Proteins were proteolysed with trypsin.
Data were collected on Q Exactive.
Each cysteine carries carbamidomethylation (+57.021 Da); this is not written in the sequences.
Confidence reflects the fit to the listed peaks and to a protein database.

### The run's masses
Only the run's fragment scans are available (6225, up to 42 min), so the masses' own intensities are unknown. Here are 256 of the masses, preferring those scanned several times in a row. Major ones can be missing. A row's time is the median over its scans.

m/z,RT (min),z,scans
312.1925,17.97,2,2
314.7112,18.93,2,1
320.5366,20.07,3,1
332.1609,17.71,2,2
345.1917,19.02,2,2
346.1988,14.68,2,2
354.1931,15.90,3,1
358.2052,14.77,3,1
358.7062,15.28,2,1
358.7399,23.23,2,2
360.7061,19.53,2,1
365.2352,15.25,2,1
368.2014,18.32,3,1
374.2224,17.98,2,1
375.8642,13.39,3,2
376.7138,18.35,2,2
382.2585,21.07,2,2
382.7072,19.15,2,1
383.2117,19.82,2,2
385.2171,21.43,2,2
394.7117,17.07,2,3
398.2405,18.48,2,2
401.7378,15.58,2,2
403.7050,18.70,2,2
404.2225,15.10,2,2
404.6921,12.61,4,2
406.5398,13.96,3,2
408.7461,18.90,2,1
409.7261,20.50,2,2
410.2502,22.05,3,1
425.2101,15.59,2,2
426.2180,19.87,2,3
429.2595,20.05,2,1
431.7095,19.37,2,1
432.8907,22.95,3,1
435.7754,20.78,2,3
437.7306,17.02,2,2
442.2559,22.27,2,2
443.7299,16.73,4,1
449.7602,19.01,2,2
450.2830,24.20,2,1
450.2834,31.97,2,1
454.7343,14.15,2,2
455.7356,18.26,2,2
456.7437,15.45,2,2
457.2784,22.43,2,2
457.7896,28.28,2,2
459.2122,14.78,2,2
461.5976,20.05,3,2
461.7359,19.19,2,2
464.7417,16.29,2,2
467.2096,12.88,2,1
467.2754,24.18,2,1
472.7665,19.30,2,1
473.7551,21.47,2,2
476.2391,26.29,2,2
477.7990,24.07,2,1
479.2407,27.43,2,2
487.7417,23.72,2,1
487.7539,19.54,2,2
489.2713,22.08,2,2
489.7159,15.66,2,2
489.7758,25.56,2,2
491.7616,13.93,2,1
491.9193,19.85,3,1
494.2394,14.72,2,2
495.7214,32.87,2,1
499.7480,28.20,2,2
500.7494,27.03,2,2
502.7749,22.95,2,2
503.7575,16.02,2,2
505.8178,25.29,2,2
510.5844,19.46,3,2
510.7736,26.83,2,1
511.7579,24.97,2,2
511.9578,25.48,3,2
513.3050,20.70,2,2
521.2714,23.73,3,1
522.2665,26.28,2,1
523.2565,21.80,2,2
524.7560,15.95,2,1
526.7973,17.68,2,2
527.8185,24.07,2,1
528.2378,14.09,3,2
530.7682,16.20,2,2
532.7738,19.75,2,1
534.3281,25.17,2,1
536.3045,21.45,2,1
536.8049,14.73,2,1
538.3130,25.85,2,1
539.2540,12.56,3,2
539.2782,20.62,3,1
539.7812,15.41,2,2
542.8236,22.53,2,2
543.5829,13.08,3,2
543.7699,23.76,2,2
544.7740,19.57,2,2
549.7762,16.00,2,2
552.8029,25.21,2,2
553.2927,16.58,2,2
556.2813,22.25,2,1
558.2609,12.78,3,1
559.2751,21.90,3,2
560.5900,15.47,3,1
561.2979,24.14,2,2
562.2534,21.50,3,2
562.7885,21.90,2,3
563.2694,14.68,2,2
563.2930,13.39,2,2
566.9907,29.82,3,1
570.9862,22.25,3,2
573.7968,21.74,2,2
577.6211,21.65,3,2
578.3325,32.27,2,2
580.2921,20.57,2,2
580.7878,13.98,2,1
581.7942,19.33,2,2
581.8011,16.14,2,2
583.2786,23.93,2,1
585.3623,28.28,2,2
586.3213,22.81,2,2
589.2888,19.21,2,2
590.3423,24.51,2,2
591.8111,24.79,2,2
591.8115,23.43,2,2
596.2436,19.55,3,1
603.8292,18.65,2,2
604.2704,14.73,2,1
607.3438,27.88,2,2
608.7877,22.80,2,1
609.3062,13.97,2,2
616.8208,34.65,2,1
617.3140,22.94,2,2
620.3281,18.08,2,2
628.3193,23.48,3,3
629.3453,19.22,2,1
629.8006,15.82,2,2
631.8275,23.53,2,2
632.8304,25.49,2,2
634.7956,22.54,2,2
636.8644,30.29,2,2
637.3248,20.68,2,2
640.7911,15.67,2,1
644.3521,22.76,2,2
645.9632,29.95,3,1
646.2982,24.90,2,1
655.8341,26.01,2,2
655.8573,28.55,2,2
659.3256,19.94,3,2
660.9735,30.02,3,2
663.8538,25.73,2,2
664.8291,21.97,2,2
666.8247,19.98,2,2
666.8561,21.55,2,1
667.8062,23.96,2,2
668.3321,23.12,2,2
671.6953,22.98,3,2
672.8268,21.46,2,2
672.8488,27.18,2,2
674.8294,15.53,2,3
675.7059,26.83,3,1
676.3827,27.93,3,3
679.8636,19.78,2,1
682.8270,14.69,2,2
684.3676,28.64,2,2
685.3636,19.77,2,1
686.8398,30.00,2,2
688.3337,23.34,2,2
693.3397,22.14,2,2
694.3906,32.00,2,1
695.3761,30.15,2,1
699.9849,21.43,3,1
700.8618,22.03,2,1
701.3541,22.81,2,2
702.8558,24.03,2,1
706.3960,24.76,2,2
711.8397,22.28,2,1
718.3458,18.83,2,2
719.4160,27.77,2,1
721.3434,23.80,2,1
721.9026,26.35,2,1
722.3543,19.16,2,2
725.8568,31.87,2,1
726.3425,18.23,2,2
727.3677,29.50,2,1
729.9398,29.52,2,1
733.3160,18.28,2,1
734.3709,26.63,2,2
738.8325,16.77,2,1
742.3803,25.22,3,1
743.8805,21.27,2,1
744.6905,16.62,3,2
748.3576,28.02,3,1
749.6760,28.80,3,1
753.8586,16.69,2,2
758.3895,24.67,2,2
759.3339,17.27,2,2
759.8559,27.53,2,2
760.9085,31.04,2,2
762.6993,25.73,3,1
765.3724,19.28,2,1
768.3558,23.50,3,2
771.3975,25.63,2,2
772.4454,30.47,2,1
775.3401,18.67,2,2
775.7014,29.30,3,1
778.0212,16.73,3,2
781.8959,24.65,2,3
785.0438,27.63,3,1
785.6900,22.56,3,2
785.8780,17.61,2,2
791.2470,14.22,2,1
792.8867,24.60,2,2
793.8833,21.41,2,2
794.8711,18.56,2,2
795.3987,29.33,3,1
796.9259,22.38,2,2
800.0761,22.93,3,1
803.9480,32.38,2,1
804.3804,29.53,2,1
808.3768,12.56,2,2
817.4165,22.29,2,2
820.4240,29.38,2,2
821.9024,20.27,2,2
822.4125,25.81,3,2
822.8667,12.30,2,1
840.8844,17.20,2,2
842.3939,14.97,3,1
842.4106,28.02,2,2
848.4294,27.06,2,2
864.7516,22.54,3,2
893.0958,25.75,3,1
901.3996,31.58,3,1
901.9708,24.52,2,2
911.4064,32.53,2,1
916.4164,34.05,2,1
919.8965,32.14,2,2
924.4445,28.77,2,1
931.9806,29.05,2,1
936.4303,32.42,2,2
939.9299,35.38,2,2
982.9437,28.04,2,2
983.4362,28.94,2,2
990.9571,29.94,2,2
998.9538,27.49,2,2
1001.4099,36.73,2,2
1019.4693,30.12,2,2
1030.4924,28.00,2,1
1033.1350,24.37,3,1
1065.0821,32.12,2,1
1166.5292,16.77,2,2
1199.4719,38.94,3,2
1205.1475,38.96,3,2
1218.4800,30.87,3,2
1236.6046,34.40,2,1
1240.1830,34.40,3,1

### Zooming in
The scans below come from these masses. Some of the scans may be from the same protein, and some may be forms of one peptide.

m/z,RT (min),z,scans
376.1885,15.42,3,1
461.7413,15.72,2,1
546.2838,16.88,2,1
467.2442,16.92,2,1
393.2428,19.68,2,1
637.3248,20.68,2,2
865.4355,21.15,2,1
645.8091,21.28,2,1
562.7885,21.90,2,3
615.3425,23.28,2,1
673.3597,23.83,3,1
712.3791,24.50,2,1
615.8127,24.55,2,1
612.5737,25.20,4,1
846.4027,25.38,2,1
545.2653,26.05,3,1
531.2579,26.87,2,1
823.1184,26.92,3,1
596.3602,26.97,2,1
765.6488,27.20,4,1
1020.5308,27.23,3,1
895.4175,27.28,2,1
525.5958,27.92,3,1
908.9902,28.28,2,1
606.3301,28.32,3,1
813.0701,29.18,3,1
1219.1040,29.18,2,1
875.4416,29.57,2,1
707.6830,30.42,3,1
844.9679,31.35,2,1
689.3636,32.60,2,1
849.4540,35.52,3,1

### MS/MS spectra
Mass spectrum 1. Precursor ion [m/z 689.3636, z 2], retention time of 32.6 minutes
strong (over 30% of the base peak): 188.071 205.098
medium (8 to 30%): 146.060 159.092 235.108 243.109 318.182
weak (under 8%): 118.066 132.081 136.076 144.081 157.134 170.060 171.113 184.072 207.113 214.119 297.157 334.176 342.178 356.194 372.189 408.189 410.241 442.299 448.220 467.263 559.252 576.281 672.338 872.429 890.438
Assignment: YAVNQLGGSVALW (confidence 99%)
Fragment annotation:
136.076 immonium Y
159.092 immonium W
205.098 y1
207.113 a2
235.108 b2
318.182 y2
334.176 b3
342.178 VNQ internal
356.194 NQL internal
448.220 b4
559.252 b5-17
576.281 b5
672.338 b6-17
872.429 b9-18
890.438 b9

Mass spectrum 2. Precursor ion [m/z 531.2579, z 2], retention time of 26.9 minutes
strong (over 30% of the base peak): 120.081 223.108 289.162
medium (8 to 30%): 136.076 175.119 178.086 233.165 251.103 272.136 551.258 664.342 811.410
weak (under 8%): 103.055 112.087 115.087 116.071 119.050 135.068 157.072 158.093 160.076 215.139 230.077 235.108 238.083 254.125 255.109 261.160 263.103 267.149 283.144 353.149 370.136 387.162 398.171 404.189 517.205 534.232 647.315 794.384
Assignment: SYFLFDNR (confidence 99%)
Fragment annotation:
112.087 immonium R-17
120.081 immonium F
136.076 immonium Y
158.093 y1-17
175.119 y1
223.108 a2
230.077 DN internal
233.165 FL-28 internal
235.108 FD-28 internal
251.103 b2
261.160 FL internal
263.103 FD internal
272.136 y2-17
289.162 y2
387.162 y3-17
398.171 b3
404.189 y3
534.232 y4-17
551.258 y4
647.315 y5-17
664.342 y5
794.384 y6-17
811.410 y6

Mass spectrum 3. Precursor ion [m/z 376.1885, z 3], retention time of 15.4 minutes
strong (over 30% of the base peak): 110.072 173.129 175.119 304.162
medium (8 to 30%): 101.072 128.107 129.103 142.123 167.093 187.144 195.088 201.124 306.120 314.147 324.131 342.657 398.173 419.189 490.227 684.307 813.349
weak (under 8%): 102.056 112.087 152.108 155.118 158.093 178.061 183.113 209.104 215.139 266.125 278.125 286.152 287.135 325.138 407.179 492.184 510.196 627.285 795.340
Assignment: ITVEGHADER (confidence 99%)
Fragment annotation:
102.056 immonium E
110.072 immonium H
112.087 immonium R-17
158.093 y1-17
167.093 GH-28 internal
173.129 TV-28 internal
175.119 y1
183.113 TV-18 internal
187.144 a2
195.088 GH internal
201.124 TV internal
209.104 HA internal
215.139 b2
266.125 GHA internal
286.152 y2-18
287.135 y2-17
304.162 y2
306.120 EGH-18 internal
314.147 y5(2+)
324.131 EGH internal
342.657 y6(2+)
398.173 y7-18(2+)
407.179 y7(2+)
419.189 y3
490.227 y4
627.285 y5
684.307 y6
795.340 y7-18
813.349 y7

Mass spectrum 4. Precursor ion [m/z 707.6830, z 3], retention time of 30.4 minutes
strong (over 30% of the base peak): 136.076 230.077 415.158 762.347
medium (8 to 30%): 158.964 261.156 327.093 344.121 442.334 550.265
Assignment: DNNAIVTLGYALNPDGTMNK (confidence 90%)
Fragment annotation:
136.076 immonium Y
230.077 b2
261.156 y2
327.093 b3-17
344.121 b3
415.158 b4
550.265 y5
762.347 y7

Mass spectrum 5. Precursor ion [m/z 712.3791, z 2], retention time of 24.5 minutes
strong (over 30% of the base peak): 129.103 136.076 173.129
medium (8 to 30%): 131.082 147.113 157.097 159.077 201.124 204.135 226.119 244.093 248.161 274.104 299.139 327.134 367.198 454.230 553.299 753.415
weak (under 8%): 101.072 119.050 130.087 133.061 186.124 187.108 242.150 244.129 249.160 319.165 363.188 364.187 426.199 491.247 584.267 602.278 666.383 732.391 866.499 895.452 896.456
Assignment: GVSADQLSIVSYGK (confidence 99%)
Fragment annotation:
101.072 immonium Q
129.103 a2
130.087 y1-17
131.082 SA-28 internal
136.076 immonium Y
147.113 y1
157.097 b2
159.077 SA internal
173.129 LS-28 internal
186.124 y2-18
187.108 y2-17
201.124 LS internal
204.135 y2
226.119 b3-18
242.150 QL internal
244.093 DQ internal
244.129 b3
274.104 SAD internal
367.198 y3
454.230 y4
553.299 y5
666.383 y6
753.415 y7
866.499 y8

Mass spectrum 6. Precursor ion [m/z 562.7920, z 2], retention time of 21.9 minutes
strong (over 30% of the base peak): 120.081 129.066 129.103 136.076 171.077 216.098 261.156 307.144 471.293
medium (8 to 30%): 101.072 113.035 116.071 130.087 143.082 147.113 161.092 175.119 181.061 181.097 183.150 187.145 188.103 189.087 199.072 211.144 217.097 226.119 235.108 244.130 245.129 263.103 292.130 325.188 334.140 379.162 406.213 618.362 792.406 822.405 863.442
Assignment: TNYQFPINK (confidence 99%)
Fragment annotation:
101.072 immonium Q
120.081 immonium F
129.103 y1-18
130.087 y1-17
136.076 immonium Y
147.113 y1
183.150 PI-28 internal
188.103 a2
199.072 b2-17
211.144 PI internal
216.098 b2
244.130 y2-17
245.129 FP internal
261.156 y2
292.130 YQ internal
325.188 PIN internal
379.162 b3
471.293 y4
618.362 y5

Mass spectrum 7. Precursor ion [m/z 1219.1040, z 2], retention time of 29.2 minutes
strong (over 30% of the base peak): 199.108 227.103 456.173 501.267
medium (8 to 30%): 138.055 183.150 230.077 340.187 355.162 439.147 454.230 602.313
Assignment: DNPEINEPILVESWQATPEQK (confidence 60%); alternatively something unlisted (confidence 40%)
Fragment annotation:
199.108 TP internal
227.103 PE internal
230.077 b2
340.187 PEI internal
355.162 PEQ internal
439.147 b4-17
454.230 NPEI internal
456.173 b4
501.267 y4
602.313 y5

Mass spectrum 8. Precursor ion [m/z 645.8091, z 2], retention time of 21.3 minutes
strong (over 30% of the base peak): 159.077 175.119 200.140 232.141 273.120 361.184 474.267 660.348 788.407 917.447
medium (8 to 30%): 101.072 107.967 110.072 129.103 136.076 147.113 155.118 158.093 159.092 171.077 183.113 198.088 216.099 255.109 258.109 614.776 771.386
Assignment: TGNTEQWIEGR (confidence 99%)
Fragment annotation:
101.072 immonium Q
158.093 y1-17
159.077 b2
159.092 immonium W
175.119 y1
198.088 NT-18 internal
216.099 NT internal
232.141 y2
255.109 b3-18
258.109 EQ internal
273.120 b3
361.184 y3
474.267 y4
660.348 y5
771.386 y6-17
788.407 y6
917.447 y7

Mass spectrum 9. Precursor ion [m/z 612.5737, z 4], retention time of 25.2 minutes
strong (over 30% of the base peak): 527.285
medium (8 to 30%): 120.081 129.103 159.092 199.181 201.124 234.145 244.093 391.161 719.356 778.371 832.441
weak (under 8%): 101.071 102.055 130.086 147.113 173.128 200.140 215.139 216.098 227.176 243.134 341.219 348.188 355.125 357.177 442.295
Assignment: LINEFVGGEKETNLALEENISK (confidence 90%)
Fragment annotation:
102.055 immonium E
120.081 immonium F
129.103 y1-18
130.086 y1-17
147.113 y1
199.181 a2
227.176 b2
234.145 y2
244.093 GGE internal
341.219 b3
357.177 INE internal
391.161 NEF internal
719.356 y6
832.441 y7

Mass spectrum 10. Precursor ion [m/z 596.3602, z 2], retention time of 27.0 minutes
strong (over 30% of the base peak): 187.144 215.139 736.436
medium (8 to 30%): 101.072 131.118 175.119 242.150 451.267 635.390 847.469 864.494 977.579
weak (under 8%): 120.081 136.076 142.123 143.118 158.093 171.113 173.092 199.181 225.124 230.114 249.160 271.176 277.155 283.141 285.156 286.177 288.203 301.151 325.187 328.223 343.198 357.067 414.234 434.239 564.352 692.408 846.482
Assignment: TLLQTAIYLR (confidence 99%)
Fragment annotation:
101.072 immonium Q
136.076 immonium Y
158.093 y1-17
173.092 TA internal
175.119 y1
187.144 a2
215.139 b2
230.114 QT internal
242.150 LQ internal
249.160 IY-28 internal
271.176 y2-17
277.155 IY internal
283.141 QTA-18 internal
286.177 TAI internal
288.203 y2
301.151 QTA internal
325.187 LQT-18 internal
328.223 b3
343.198 LQT internal
414.234 LQTA internal
434.239 y3-17
451.267 y3
564.352 y4
635.390 y5
736.436 y6
846.482 y7-18
847.469 y7-17
864.494 y7
977.579 y8

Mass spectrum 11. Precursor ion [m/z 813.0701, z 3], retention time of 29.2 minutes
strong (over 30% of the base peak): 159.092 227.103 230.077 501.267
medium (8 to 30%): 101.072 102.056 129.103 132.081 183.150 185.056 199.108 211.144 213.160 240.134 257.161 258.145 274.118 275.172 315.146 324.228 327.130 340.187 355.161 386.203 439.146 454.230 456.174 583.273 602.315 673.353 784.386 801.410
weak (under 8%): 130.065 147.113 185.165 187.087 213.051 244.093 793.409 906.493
Assignment: DNPEINEPILVESWQATPEQK (confidence 90%)
Fragment annotation:
101.072 immonium Q
102.056 immonium E
129.103 y1-18
147.113 y1
159.092 immonium W
183.150 PI-28 internal
185.165 LV-28 internal
199.108 TP internal
211.144 PI internal
213.051 b2-17
213.160 LV internal
227.103 PE internal
230.077 b2
244.093 NE internal
257.161 y2-18
258.145 y2-17
274.118 SW internal
275.172 y2
315.146 WQ internal
324.228 PIL internal
327.130 b3
340.187 PEI internal
355.161 PEQ internal
386.203 y3-18
439.146 b4-17
454.230 NPEI internal
456.174 b4
501.267 y4
583.273 PEINE internal
602.315 y5
673.353 y6
784.386 y7-17
801.410 y7

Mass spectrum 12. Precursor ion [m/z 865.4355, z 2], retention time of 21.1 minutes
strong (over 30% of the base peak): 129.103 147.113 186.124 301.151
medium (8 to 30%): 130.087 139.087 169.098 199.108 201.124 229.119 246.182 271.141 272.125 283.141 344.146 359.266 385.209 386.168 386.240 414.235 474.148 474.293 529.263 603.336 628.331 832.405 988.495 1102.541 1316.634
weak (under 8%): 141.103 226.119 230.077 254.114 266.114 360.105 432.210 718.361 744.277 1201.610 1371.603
Assignment: GKDLDVNGVNDEDLVK (confidence 99%)
Fragment annotation:
129.103 y1-18
130.087 y1-17
147.113 y1
169.098 b2-17
186.124 b2
201.124 DL-28 internal
229.119 DL internal
230.077 ND internal
246.182 y2
271.141 VNG internal
283.141 b3-18
301.151 b3
344.146 DLD internal
359.266 y3
360.105 DED internal
386.168 DVNG internal
386.240 a4
414.235 b4
474.148 NDED internal
474.293 y4
529.263 b5
603.336 y5
628.331 b6
718.361 y6
832.405 y7
988.495 y9
1102.541 y10
1201.610 y11
1316.634 y12
1371.603 b13

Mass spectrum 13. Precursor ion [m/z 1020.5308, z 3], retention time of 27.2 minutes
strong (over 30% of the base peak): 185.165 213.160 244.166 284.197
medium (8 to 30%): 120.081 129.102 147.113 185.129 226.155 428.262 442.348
Assignment: VIALGSGIENDDKQHTTETTLFQFAVPK (confidence 60%); alternatively something unlisted (confidence 40%)
Fragment annotation:
120.081 immonium F
129.102 y1-18
147.113 y1
185.129 IA internal
185.165 a2
213.160 b2
226.155 y2-18
244.166 y2
284.197 b3

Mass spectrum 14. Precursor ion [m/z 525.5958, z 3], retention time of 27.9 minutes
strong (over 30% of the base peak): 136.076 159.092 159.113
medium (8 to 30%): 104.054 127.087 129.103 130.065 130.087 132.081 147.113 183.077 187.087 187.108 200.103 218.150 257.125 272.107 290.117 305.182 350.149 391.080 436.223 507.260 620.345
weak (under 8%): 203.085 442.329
Assignment: SVAQGYYWLAMSAK (confidence 99%)
Fragment annotation:
104.054 immonium M
129.103 y1-18
130.087 y1-17
136.076 immonium Y
147.113 y1
159.092 immonium W
159.113 a2
187.108 b2
200.103 AQ internal
203.085 AM internal
218.150 y2
257.125 AQG internal
272.107 AMS-18 internal
290.117 AMS internal
305.182 y3
350.149 YW internal
436.223 y4
507.260 y5
620.345 y6

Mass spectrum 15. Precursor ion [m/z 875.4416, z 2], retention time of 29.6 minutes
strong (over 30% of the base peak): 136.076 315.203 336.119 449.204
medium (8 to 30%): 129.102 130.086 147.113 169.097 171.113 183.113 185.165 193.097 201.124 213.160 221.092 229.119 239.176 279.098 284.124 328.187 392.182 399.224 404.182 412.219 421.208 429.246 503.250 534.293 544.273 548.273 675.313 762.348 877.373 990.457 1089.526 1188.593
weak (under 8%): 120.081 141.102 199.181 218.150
Assignment: LGYDLVVLDSMDNPAK (confidence 99%)
Fragment annotation:
129.102 y1-18
130.086 y1-17
136.076 immonium Y
141.102 PA-28 internal
147.113 y1
169.097 PA internal
171.113 b2
185.165 LV-28 internal
193.097 GY-28 internal
201.124 y2-17
213.160 LV internal
218.150 y2
221.092 GY internal
229.119 DL internal
279.098 YD internal
315.203 y3
328.187 DLV internal
336.119 GYD internal
392.182 YDL internal
412.219 y4-17
421.208 a4
429.246 y4
449.204 b4
544.273 y5
675.313 y6
762.348 y7
877.373 y8
990.457 y9
1089.526 y10
1188.593 y11

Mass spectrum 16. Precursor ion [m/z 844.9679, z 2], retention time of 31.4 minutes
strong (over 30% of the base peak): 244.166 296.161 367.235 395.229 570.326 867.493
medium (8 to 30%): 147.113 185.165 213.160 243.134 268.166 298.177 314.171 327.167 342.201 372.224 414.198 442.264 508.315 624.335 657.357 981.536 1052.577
Assignment: [Gln->pyro-Glu]-QAIVLEANPLSPTGAPK (confidence 99%)
Fragment annotation:
147.113 y1
185.165 IV-28 internal
213.160 IV internal
243.134 LE internal
244.166 y2
268.166 a3
296.161 b3
298.177 y3-17
314.171 LEA internal
327.167 PTGA internal
342.201 VLE internal
367.235 a4
372.224 y4
395.229 b4
508.315 b5
570.326 y6
657.357 y7
867.493 y9
981.536 y10
1052.577 y11

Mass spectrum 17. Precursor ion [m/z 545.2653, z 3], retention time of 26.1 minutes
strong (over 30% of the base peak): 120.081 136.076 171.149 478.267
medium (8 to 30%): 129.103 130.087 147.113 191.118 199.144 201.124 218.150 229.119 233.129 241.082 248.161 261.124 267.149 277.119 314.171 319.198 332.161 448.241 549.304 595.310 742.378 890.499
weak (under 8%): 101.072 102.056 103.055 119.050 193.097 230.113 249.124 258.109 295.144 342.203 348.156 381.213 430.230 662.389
Assignment: ITQEEGYAFFEATK (confidence 90%)
Fragment annotation:
101.072 immonium Q
102.056 immonium E
120.081 immonium F
129.103 y1-18
130.087 y1-17
136.076 immonium Y
147.113 y1
230.113 TQ internal
248.161 y2
249.124 FE-28 internal
258.109 QE internal
267.149 FF-28 internal
277.119 FE internal
295.144 FF internal
319.198 y3
348.156 FEA internal
430.230 y4-18
448.241 y4
595.310 y5
742.378 y6
Apparently also in the isolation window: VVDLLAPYAK (2+), giving b2 199.144, y2 218.150, b3 314.171, y3 381.213, y4 478.267, y5 549.304, y6 662.389, y8 890.499

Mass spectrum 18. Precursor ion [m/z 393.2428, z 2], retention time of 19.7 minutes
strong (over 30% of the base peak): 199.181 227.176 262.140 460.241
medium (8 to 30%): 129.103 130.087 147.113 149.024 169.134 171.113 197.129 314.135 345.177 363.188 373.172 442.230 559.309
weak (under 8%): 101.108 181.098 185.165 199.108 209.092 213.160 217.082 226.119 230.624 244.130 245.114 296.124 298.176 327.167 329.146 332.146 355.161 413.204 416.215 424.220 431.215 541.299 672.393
Assignment: LIVPTDK (confidence 99%)
Fragment annotation:
101.108 immonium K
129.103 y1-18
130.087 y1-17
147.113 y1
169.134 VP-28 internal
171.113 PT-28 internal
181.098 PT-18 internal
185.165 IV-28 internal
197.129 VP internal
199.108 PT internal
199.181 a2
213.160 IV internal
217.082 TD internal
227.176 b2
230.624 y4(2+)
244.130 y2-18
245.114 y2-17
262.140 y2
296.124 PTD-18 internal
298.176 VPT internal
314.135 PTD internal
345.177 y3-18
363.188 y3
413.204 VPTD internal
442.230 y4-18
460.241 y4
541.299 y5-18
559.309 y5
672.393 y6

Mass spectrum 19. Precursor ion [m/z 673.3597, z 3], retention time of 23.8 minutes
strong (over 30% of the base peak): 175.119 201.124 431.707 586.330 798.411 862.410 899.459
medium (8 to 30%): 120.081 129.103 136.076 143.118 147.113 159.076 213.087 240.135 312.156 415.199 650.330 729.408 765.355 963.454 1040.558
Assignment: QKDTLIVSAVTPDLNM[Oxidation]TR (confidence 90%)
Fragment annotation:
120.081 b2-18(2+)
159.076 SA internal
175.119 y1
201.124 VT internal
213.087 PD internal
240.135 b2-17
431.707 y7(2+)
586.330 y5-64
650.330 y5
765.355 y6
798.411 y7-64
862.410 y7
899.459 y8-64
963.454 y8

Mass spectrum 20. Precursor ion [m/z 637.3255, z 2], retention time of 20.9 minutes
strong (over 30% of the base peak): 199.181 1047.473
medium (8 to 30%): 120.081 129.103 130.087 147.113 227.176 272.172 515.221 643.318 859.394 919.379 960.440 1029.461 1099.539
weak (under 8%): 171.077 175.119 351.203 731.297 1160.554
Assignment: LISTSEAQAGFK + a sodium ion in place of a proton (+21.982 Da) (site open) (confidence 90%)
Fragment annotation:
120.081 immonium F
129.103 y1-18
130.087 y1-17
147.113 y1
199.181 a2
227.176 b2
351.203 y3
859.394 y8
960.440 y9
1029.461 y10-18
1047.473 y10
1160.554 y11

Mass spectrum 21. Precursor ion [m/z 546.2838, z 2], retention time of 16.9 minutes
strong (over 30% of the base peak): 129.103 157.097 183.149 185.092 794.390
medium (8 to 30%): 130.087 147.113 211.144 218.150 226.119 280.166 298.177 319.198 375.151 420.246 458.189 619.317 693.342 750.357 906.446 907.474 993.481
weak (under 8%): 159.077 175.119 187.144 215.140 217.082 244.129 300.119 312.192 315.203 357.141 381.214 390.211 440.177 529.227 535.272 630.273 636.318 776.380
Assignment: SPLTGTDTTAK (confidence 99%)
Fragment annotation:
129.103 y1-18
130.087 y1-17
147.113 y1
157.097 a2
159.077 TG internal
183.149 PL-28 internal
185.092 b2
187.144 LT-28 internal
211.144 PL internal
215.140 LT internal
217.082 TD internal
218.150 y2
280.166 b3-18
298.177 b3
312.192 PLT internal
319.198 y3
375.151 TGTD internal
381.214 b4-18
420.246 y4
535.272 y5
636.318 y6
693.342 y7
776.380 y8-18
794.390 y8
907.474 y9

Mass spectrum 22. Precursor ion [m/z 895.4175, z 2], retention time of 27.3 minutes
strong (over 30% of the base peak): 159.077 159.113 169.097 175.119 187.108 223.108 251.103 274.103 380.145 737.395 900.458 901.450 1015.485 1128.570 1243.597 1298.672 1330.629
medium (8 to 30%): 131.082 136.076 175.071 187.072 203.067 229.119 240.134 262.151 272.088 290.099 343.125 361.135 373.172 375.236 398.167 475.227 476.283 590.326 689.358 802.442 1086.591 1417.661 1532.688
Assignment: VSADSSDLDYFNTLSR (confidence 99%)
Fragment annotation:
131.082 SA-28 internal
136.076 immonium Y
159.077 SA internal
159.113 a2
169.097 b2-18
175.071 SS internal
175.119 y1
187.072 AD internal
187.108 b2
203.067 DS internal
229.119 DL internal
240.134 b3-18
262.151 y2
272.088 DSS-18 internal
274.103 SAD internal
290.099 DSS internal
361.135 SADS internal
373.172 b4
375.236 y3
476.283 y4
590.326 y5
737.395 y6
900.458 y7
1015.485 y8
1128.570 y9
1243.597 y10
1330.629 y11
1417.661 y12
1532.688 y13

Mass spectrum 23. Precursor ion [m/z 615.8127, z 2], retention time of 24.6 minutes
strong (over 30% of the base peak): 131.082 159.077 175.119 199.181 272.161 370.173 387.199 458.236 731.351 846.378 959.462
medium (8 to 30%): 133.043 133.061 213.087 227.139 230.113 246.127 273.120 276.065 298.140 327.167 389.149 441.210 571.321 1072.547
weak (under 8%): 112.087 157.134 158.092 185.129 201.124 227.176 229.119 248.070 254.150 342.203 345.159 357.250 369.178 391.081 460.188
Assignment: SALIDCLAPDR (confidence 99%)
Fragment annotation:
112.087 immonium R-17
131.082 a2
133.043 immonium C(cam)
157.134 AL-28 internal
158.092 y1-17
159.077 b2
175.119 y1
185.129 AL internal
199.181 LI-28 internal
201.124 ID-28 internal
213.087 PD internal
227.176 LI internal
229.119 ID internal
248.070 DC-28 internal
254.150 b3-18
272.161 b3
273.120 y2-17
276.065 DC internal
342.203 LID internal
345.159 CLA internal
370.173 y3-17
387.199 y3
389.149 IDC internal
441.210 y4-17
458.236 y4
460.188 DCLA internal
571.321 y5
731.351 y6
846.378 y7
959.462 y8
1072.547 y9

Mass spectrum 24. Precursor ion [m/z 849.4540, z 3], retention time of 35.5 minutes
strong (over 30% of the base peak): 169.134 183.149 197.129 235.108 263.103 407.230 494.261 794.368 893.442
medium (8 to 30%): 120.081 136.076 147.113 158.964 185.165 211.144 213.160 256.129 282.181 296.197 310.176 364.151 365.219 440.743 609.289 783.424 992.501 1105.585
Assignment: DFTPIATTIADPVVLVVNADSPYK (confidence 90%)
Fragment annotation:
120.081 immonium F
136.076 immonium Y
147.113 y1
169.134 PV-28 internal
183.149 PI-28 internal
185.165 VL-28 internal
197.129 PV internal
211.144 PI internal
213.160 VL internal
235.108 a2
263.103 b2
282.181 PIA internal
296.197 PVV internal
310.176 y2
364.151 b3
407.230 y3
494.261 y4
609.289 y5
794.368 y7
893.442 y8
992.501 y9
1105.585 y10

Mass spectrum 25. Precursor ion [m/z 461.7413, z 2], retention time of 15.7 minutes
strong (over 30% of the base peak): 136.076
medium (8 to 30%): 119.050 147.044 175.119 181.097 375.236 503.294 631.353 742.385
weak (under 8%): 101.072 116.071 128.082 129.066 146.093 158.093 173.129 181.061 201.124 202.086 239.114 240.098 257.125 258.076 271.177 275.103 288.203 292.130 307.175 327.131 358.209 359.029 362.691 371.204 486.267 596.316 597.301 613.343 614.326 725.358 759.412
Assignment: YQQQSLR (confidence 99%)
Fragment annotation:
101.072 immonium Q
136.076 immonium Y
158.093 y1-17
173.129 SL-28 internal
175.119 y1
201.124 SL internal
257.125 QQ internal
271.177 y2-17
275.103 b2-17
288.203 y2
292.130 b2
307.175 y5-18(2+)
358.209 y3-17
371.204 y6-18(2+)
375.236 y3
486.267 y4-17
503.294 y4
613.343 y5-18
614.326 y5-17
631.353 y5
742.385 y6-17
759.412 y6

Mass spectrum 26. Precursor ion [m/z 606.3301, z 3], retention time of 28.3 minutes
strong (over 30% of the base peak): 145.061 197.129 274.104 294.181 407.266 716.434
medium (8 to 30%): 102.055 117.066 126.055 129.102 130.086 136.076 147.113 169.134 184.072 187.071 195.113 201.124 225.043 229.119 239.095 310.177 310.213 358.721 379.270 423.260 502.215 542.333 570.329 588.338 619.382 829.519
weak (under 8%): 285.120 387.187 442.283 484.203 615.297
Assignment: SGEIDITNSAIPPVLYK (confidence 99%)
Fragment annotation:
102.055 immonium E
117.066 a2
129.102 y1-18
130.086 y1-17
136.076 immonium Y
145.061 b2
147.113 y1
169.134 PV-28 internal
187.071 GE internal
195.113 PP internal
197.129 PV internal
201.124 ID-28 internal
229.119 ID internal
274.104 b3
294.181 PPV internal
310.177 y2
310.213 PVL internal
358.721 y6(2+)
387.187 b4
407.266 IPPV internal
423.260 y3
484.203 b5-18
502.215 b5
570.329 PPVLY internal
615.297 b6
619.382 y5
716.434 y6
829.519 y7

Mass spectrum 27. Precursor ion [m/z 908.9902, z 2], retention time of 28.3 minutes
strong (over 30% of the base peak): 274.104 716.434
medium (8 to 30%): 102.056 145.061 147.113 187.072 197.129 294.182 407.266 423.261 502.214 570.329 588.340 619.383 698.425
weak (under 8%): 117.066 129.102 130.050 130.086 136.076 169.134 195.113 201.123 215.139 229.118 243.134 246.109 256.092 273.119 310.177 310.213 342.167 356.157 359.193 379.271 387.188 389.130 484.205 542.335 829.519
Same neutral mass as scan 26, at another charge and at about the same time. The peaks in common include scan 26's b4, b5, y1, y2, y3, y5, y6 and y7.
Assignment: SGEIDITNSAIPPVLYK (confidence 99%)
Fragment annotation:
102.056 immonium E
117.066 a2
129.102 y1-18
130.086 y1-17
136.076 immonium Y
145.061 b2
147.113 y1
169.134 PV-28 internal
187.072 GE internal
195.113 PP internal
197.129 PV internal
201.123 ID-28 internal
215.139 IT internal
229.118 ID internal
243.134 EI internal
246.109 a3
256.092 b3-18
273.119 NSA internal
274.104 b3
294.182 PPV internal
310.177 y2
310.213 PVL internal
359.193 a4
387.188 b4
407.266 IPPV internal
423.261 y3
484.205 b5-18
502.214 b5
570.329 PPVLY internal
619.383 y5
716.434 y6
829.519 y7

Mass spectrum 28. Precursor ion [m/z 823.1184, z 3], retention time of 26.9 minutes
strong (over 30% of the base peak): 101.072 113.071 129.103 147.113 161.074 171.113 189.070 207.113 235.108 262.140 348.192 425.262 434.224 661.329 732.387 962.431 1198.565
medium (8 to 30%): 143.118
Assignment: GMLGATIAQRPDQIGIIGIQTADK (confidence 60%); alternatively something unlisted (confidence 40%)
Fragment annotation:
101.072 immonium Q
129.103 y1-18
147.113 y1
161.074 a2
189.070 b2
262.140 y2
434.224 y4
732.387 y7

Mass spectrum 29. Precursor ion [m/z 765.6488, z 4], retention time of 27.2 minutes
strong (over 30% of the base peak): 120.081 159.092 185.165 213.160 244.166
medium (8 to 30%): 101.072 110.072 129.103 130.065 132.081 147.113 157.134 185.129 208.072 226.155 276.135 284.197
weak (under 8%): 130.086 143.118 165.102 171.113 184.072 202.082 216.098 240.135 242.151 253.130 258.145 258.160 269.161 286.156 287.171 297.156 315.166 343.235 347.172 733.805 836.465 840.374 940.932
Assignment: VIALGSGIENDDKQHTTETTLFQFAVPK (confidence 60%); alternatively something unlisted (confidence 40%)
Fragment annotation:
101.072 immonium Q
110.072 immonium H
120.081 immonium F
129.103 y1-18
130.086 y1-17
143.118 LG-28 internal
147.113 y1
157.134 IA-28 internal
171.113 LG internal
184.072 GSG-18 internal
185.129 IA internal
185.165 a2
202.082 GSG internal
213.160 b2
226.155 y2-18
240.135 LGS-18 internal
242.151 ALG internal
244.166 y2
258.145 LGS internal
276.135 FQ internal
284.197 b3
315.166 LGSG internal
343.235 y3
347.172 QFA internal
836.465 y7

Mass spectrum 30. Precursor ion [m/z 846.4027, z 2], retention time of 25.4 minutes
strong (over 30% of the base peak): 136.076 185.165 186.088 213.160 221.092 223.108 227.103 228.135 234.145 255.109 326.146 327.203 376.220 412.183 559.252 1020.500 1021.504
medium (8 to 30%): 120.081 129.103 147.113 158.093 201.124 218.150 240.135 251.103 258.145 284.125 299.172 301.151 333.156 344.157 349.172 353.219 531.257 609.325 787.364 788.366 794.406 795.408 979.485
Assignment: YGISYEGGDNFISAAK (confidence 90%)
Fragment annotation:
120.081 immonium F
129.103 y1-18
136.076 immonium Y
147.113 y1
201.124 y2-17
218.150 y2
221.092 b2
240.135 GIS-18 internal
258.145 GIS internal
376.220 y4
979.485 y10
Apparently also in the isolation window: VLNASAIPEGQFIDSK (2+), giving b2 213.160, y2 234.145, b3 327.203, y3 349.172, y5 609.325, y7 794.406, y9 1020.500

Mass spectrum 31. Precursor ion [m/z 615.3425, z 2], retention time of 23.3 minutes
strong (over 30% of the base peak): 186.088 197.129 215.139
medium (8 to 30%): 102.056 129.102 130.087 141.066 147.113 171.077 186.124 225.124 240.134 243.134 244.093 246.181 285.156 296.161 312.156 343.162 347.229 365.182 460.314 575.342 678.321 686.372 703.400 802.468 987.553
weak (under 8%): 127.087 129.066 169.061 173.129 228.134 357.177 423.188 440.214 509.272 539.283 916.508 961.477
Assignment: ELANVQDLTVK (confidence 99%)
Fragment annotation:
102.056 a1
129.102 y1-18
130.087 y1-17
147.113 y1
186.088 AN internal
215.139 a2
225.124 b2-18
228.134 VQ internal
243.134 b2
244.093 QD internal
246.181 y2
285.156 ANV internal
296.161 b3-18
343.162 VQD internal
347.229 y3
357.177 QDL internal
460.314 y4
509.272 b5-18
575.342 y5
686.372 y6-17
703.400 y6
802.468 y7
916.508 y8
987.553 y9

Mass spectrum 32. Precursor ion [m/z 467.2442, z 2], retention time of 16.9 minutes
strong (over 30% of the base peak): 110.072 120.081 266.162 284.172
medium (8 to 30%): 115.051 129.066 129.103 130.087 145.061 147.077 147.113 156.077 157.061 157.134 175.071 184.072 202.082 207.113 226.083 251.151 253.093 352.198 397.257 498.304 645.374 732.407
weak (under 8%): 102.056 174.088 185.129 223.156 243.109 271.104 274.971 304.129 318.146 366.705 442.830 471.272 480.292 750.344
Assignment: GGSSFTLHK (confidence 99%)
Fragment annotation:
110.072 immonium H
115.051 b2
120.081 immonium F
129.103 y1-18
130.087 y1-17
145.061 GS internal
147.077 SS-28 internal
147.113 y1
157.061 SS-18 internal
174.088 a3
175.071 SS internal
184.072 b3-18
202.082 b3
223.156 LH-28 internal
251.151 LH internal
266.162 y2-18
271.104 b4-18
284.172 y2
352.198 TLH internal
366.705 y6(2+)
397.257 y3
480.292 y4-18
498.304 y4
645.374 y5
732.407 y6

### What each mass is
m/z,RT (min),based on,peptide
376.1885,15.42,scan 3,ITVEGHADER
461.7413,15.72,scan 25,YQQQSLR
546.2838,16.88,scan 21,SPLTGTDTTAK
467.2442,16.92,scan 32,GGSSFTLHK
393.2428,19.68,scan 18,LIVPTDK
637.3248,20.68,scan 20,"LISTSEAQAGFK and a sodium ion in place of a proton (+21.982 Da), position not fixed by the fragments"
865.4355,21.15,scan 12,GKDLDVNGVNDEDLVK
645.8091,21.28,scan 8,TGNTEQWIEGR
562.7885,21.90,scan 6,TNYQFPINK
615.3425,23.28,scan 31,ELANVQDLTVK
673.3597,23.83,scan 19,QKDTLIVSAVTPDLNM[Oxidation]TR
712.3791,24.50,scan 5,GVSADQLSIVSYGK
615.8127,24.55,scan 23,SALIDCLAPDR
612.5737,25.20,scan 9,LINEFVGGEKETNLALEENISK
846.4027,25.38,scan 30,YGISYEGGDNFISAAK
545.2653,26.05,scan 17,ITQEEGYAFFEATK
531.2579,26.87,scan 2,SYFLFDNR
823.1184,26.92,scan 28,GMLGATIAQRPDQIGIIGIQTADK (uncertain)
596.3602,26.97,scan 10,TLLQTAIYLR
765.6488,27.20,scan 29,VIALGSGIENDDKQHTTETTLFQFAVPK (uncertain)
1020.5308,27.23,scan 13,VIALGSGIENDDKQHTTETTLFQFAVPK (uncertain)
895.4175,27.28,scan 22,VSADSSDLDYFNTLSR
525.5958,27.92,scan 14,SVAQGYYWLAMSAK
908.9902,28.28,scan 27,SGEIDITNSAIPPVLYK
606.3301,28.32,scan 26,SGEIDITNSAIPPVLYK
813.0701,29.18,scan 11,DNPEINEPILVESWQATPEQK
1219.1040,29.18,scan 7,DNPEINEPILVESWQATPEQK (uncertain)
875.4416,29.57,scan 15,LGYDLVVLDSMDNPAK
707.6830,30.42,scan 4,DNNAIVTLGYALNPDGTMNK
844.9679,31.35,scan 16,[Gln->pyro-Glu]-QAIVLEANPLSPTGAPK
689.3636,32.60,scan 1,YAVNQLGGSVALW
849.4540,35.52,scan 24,DFTPIATTIADPVVLVVNADSPYK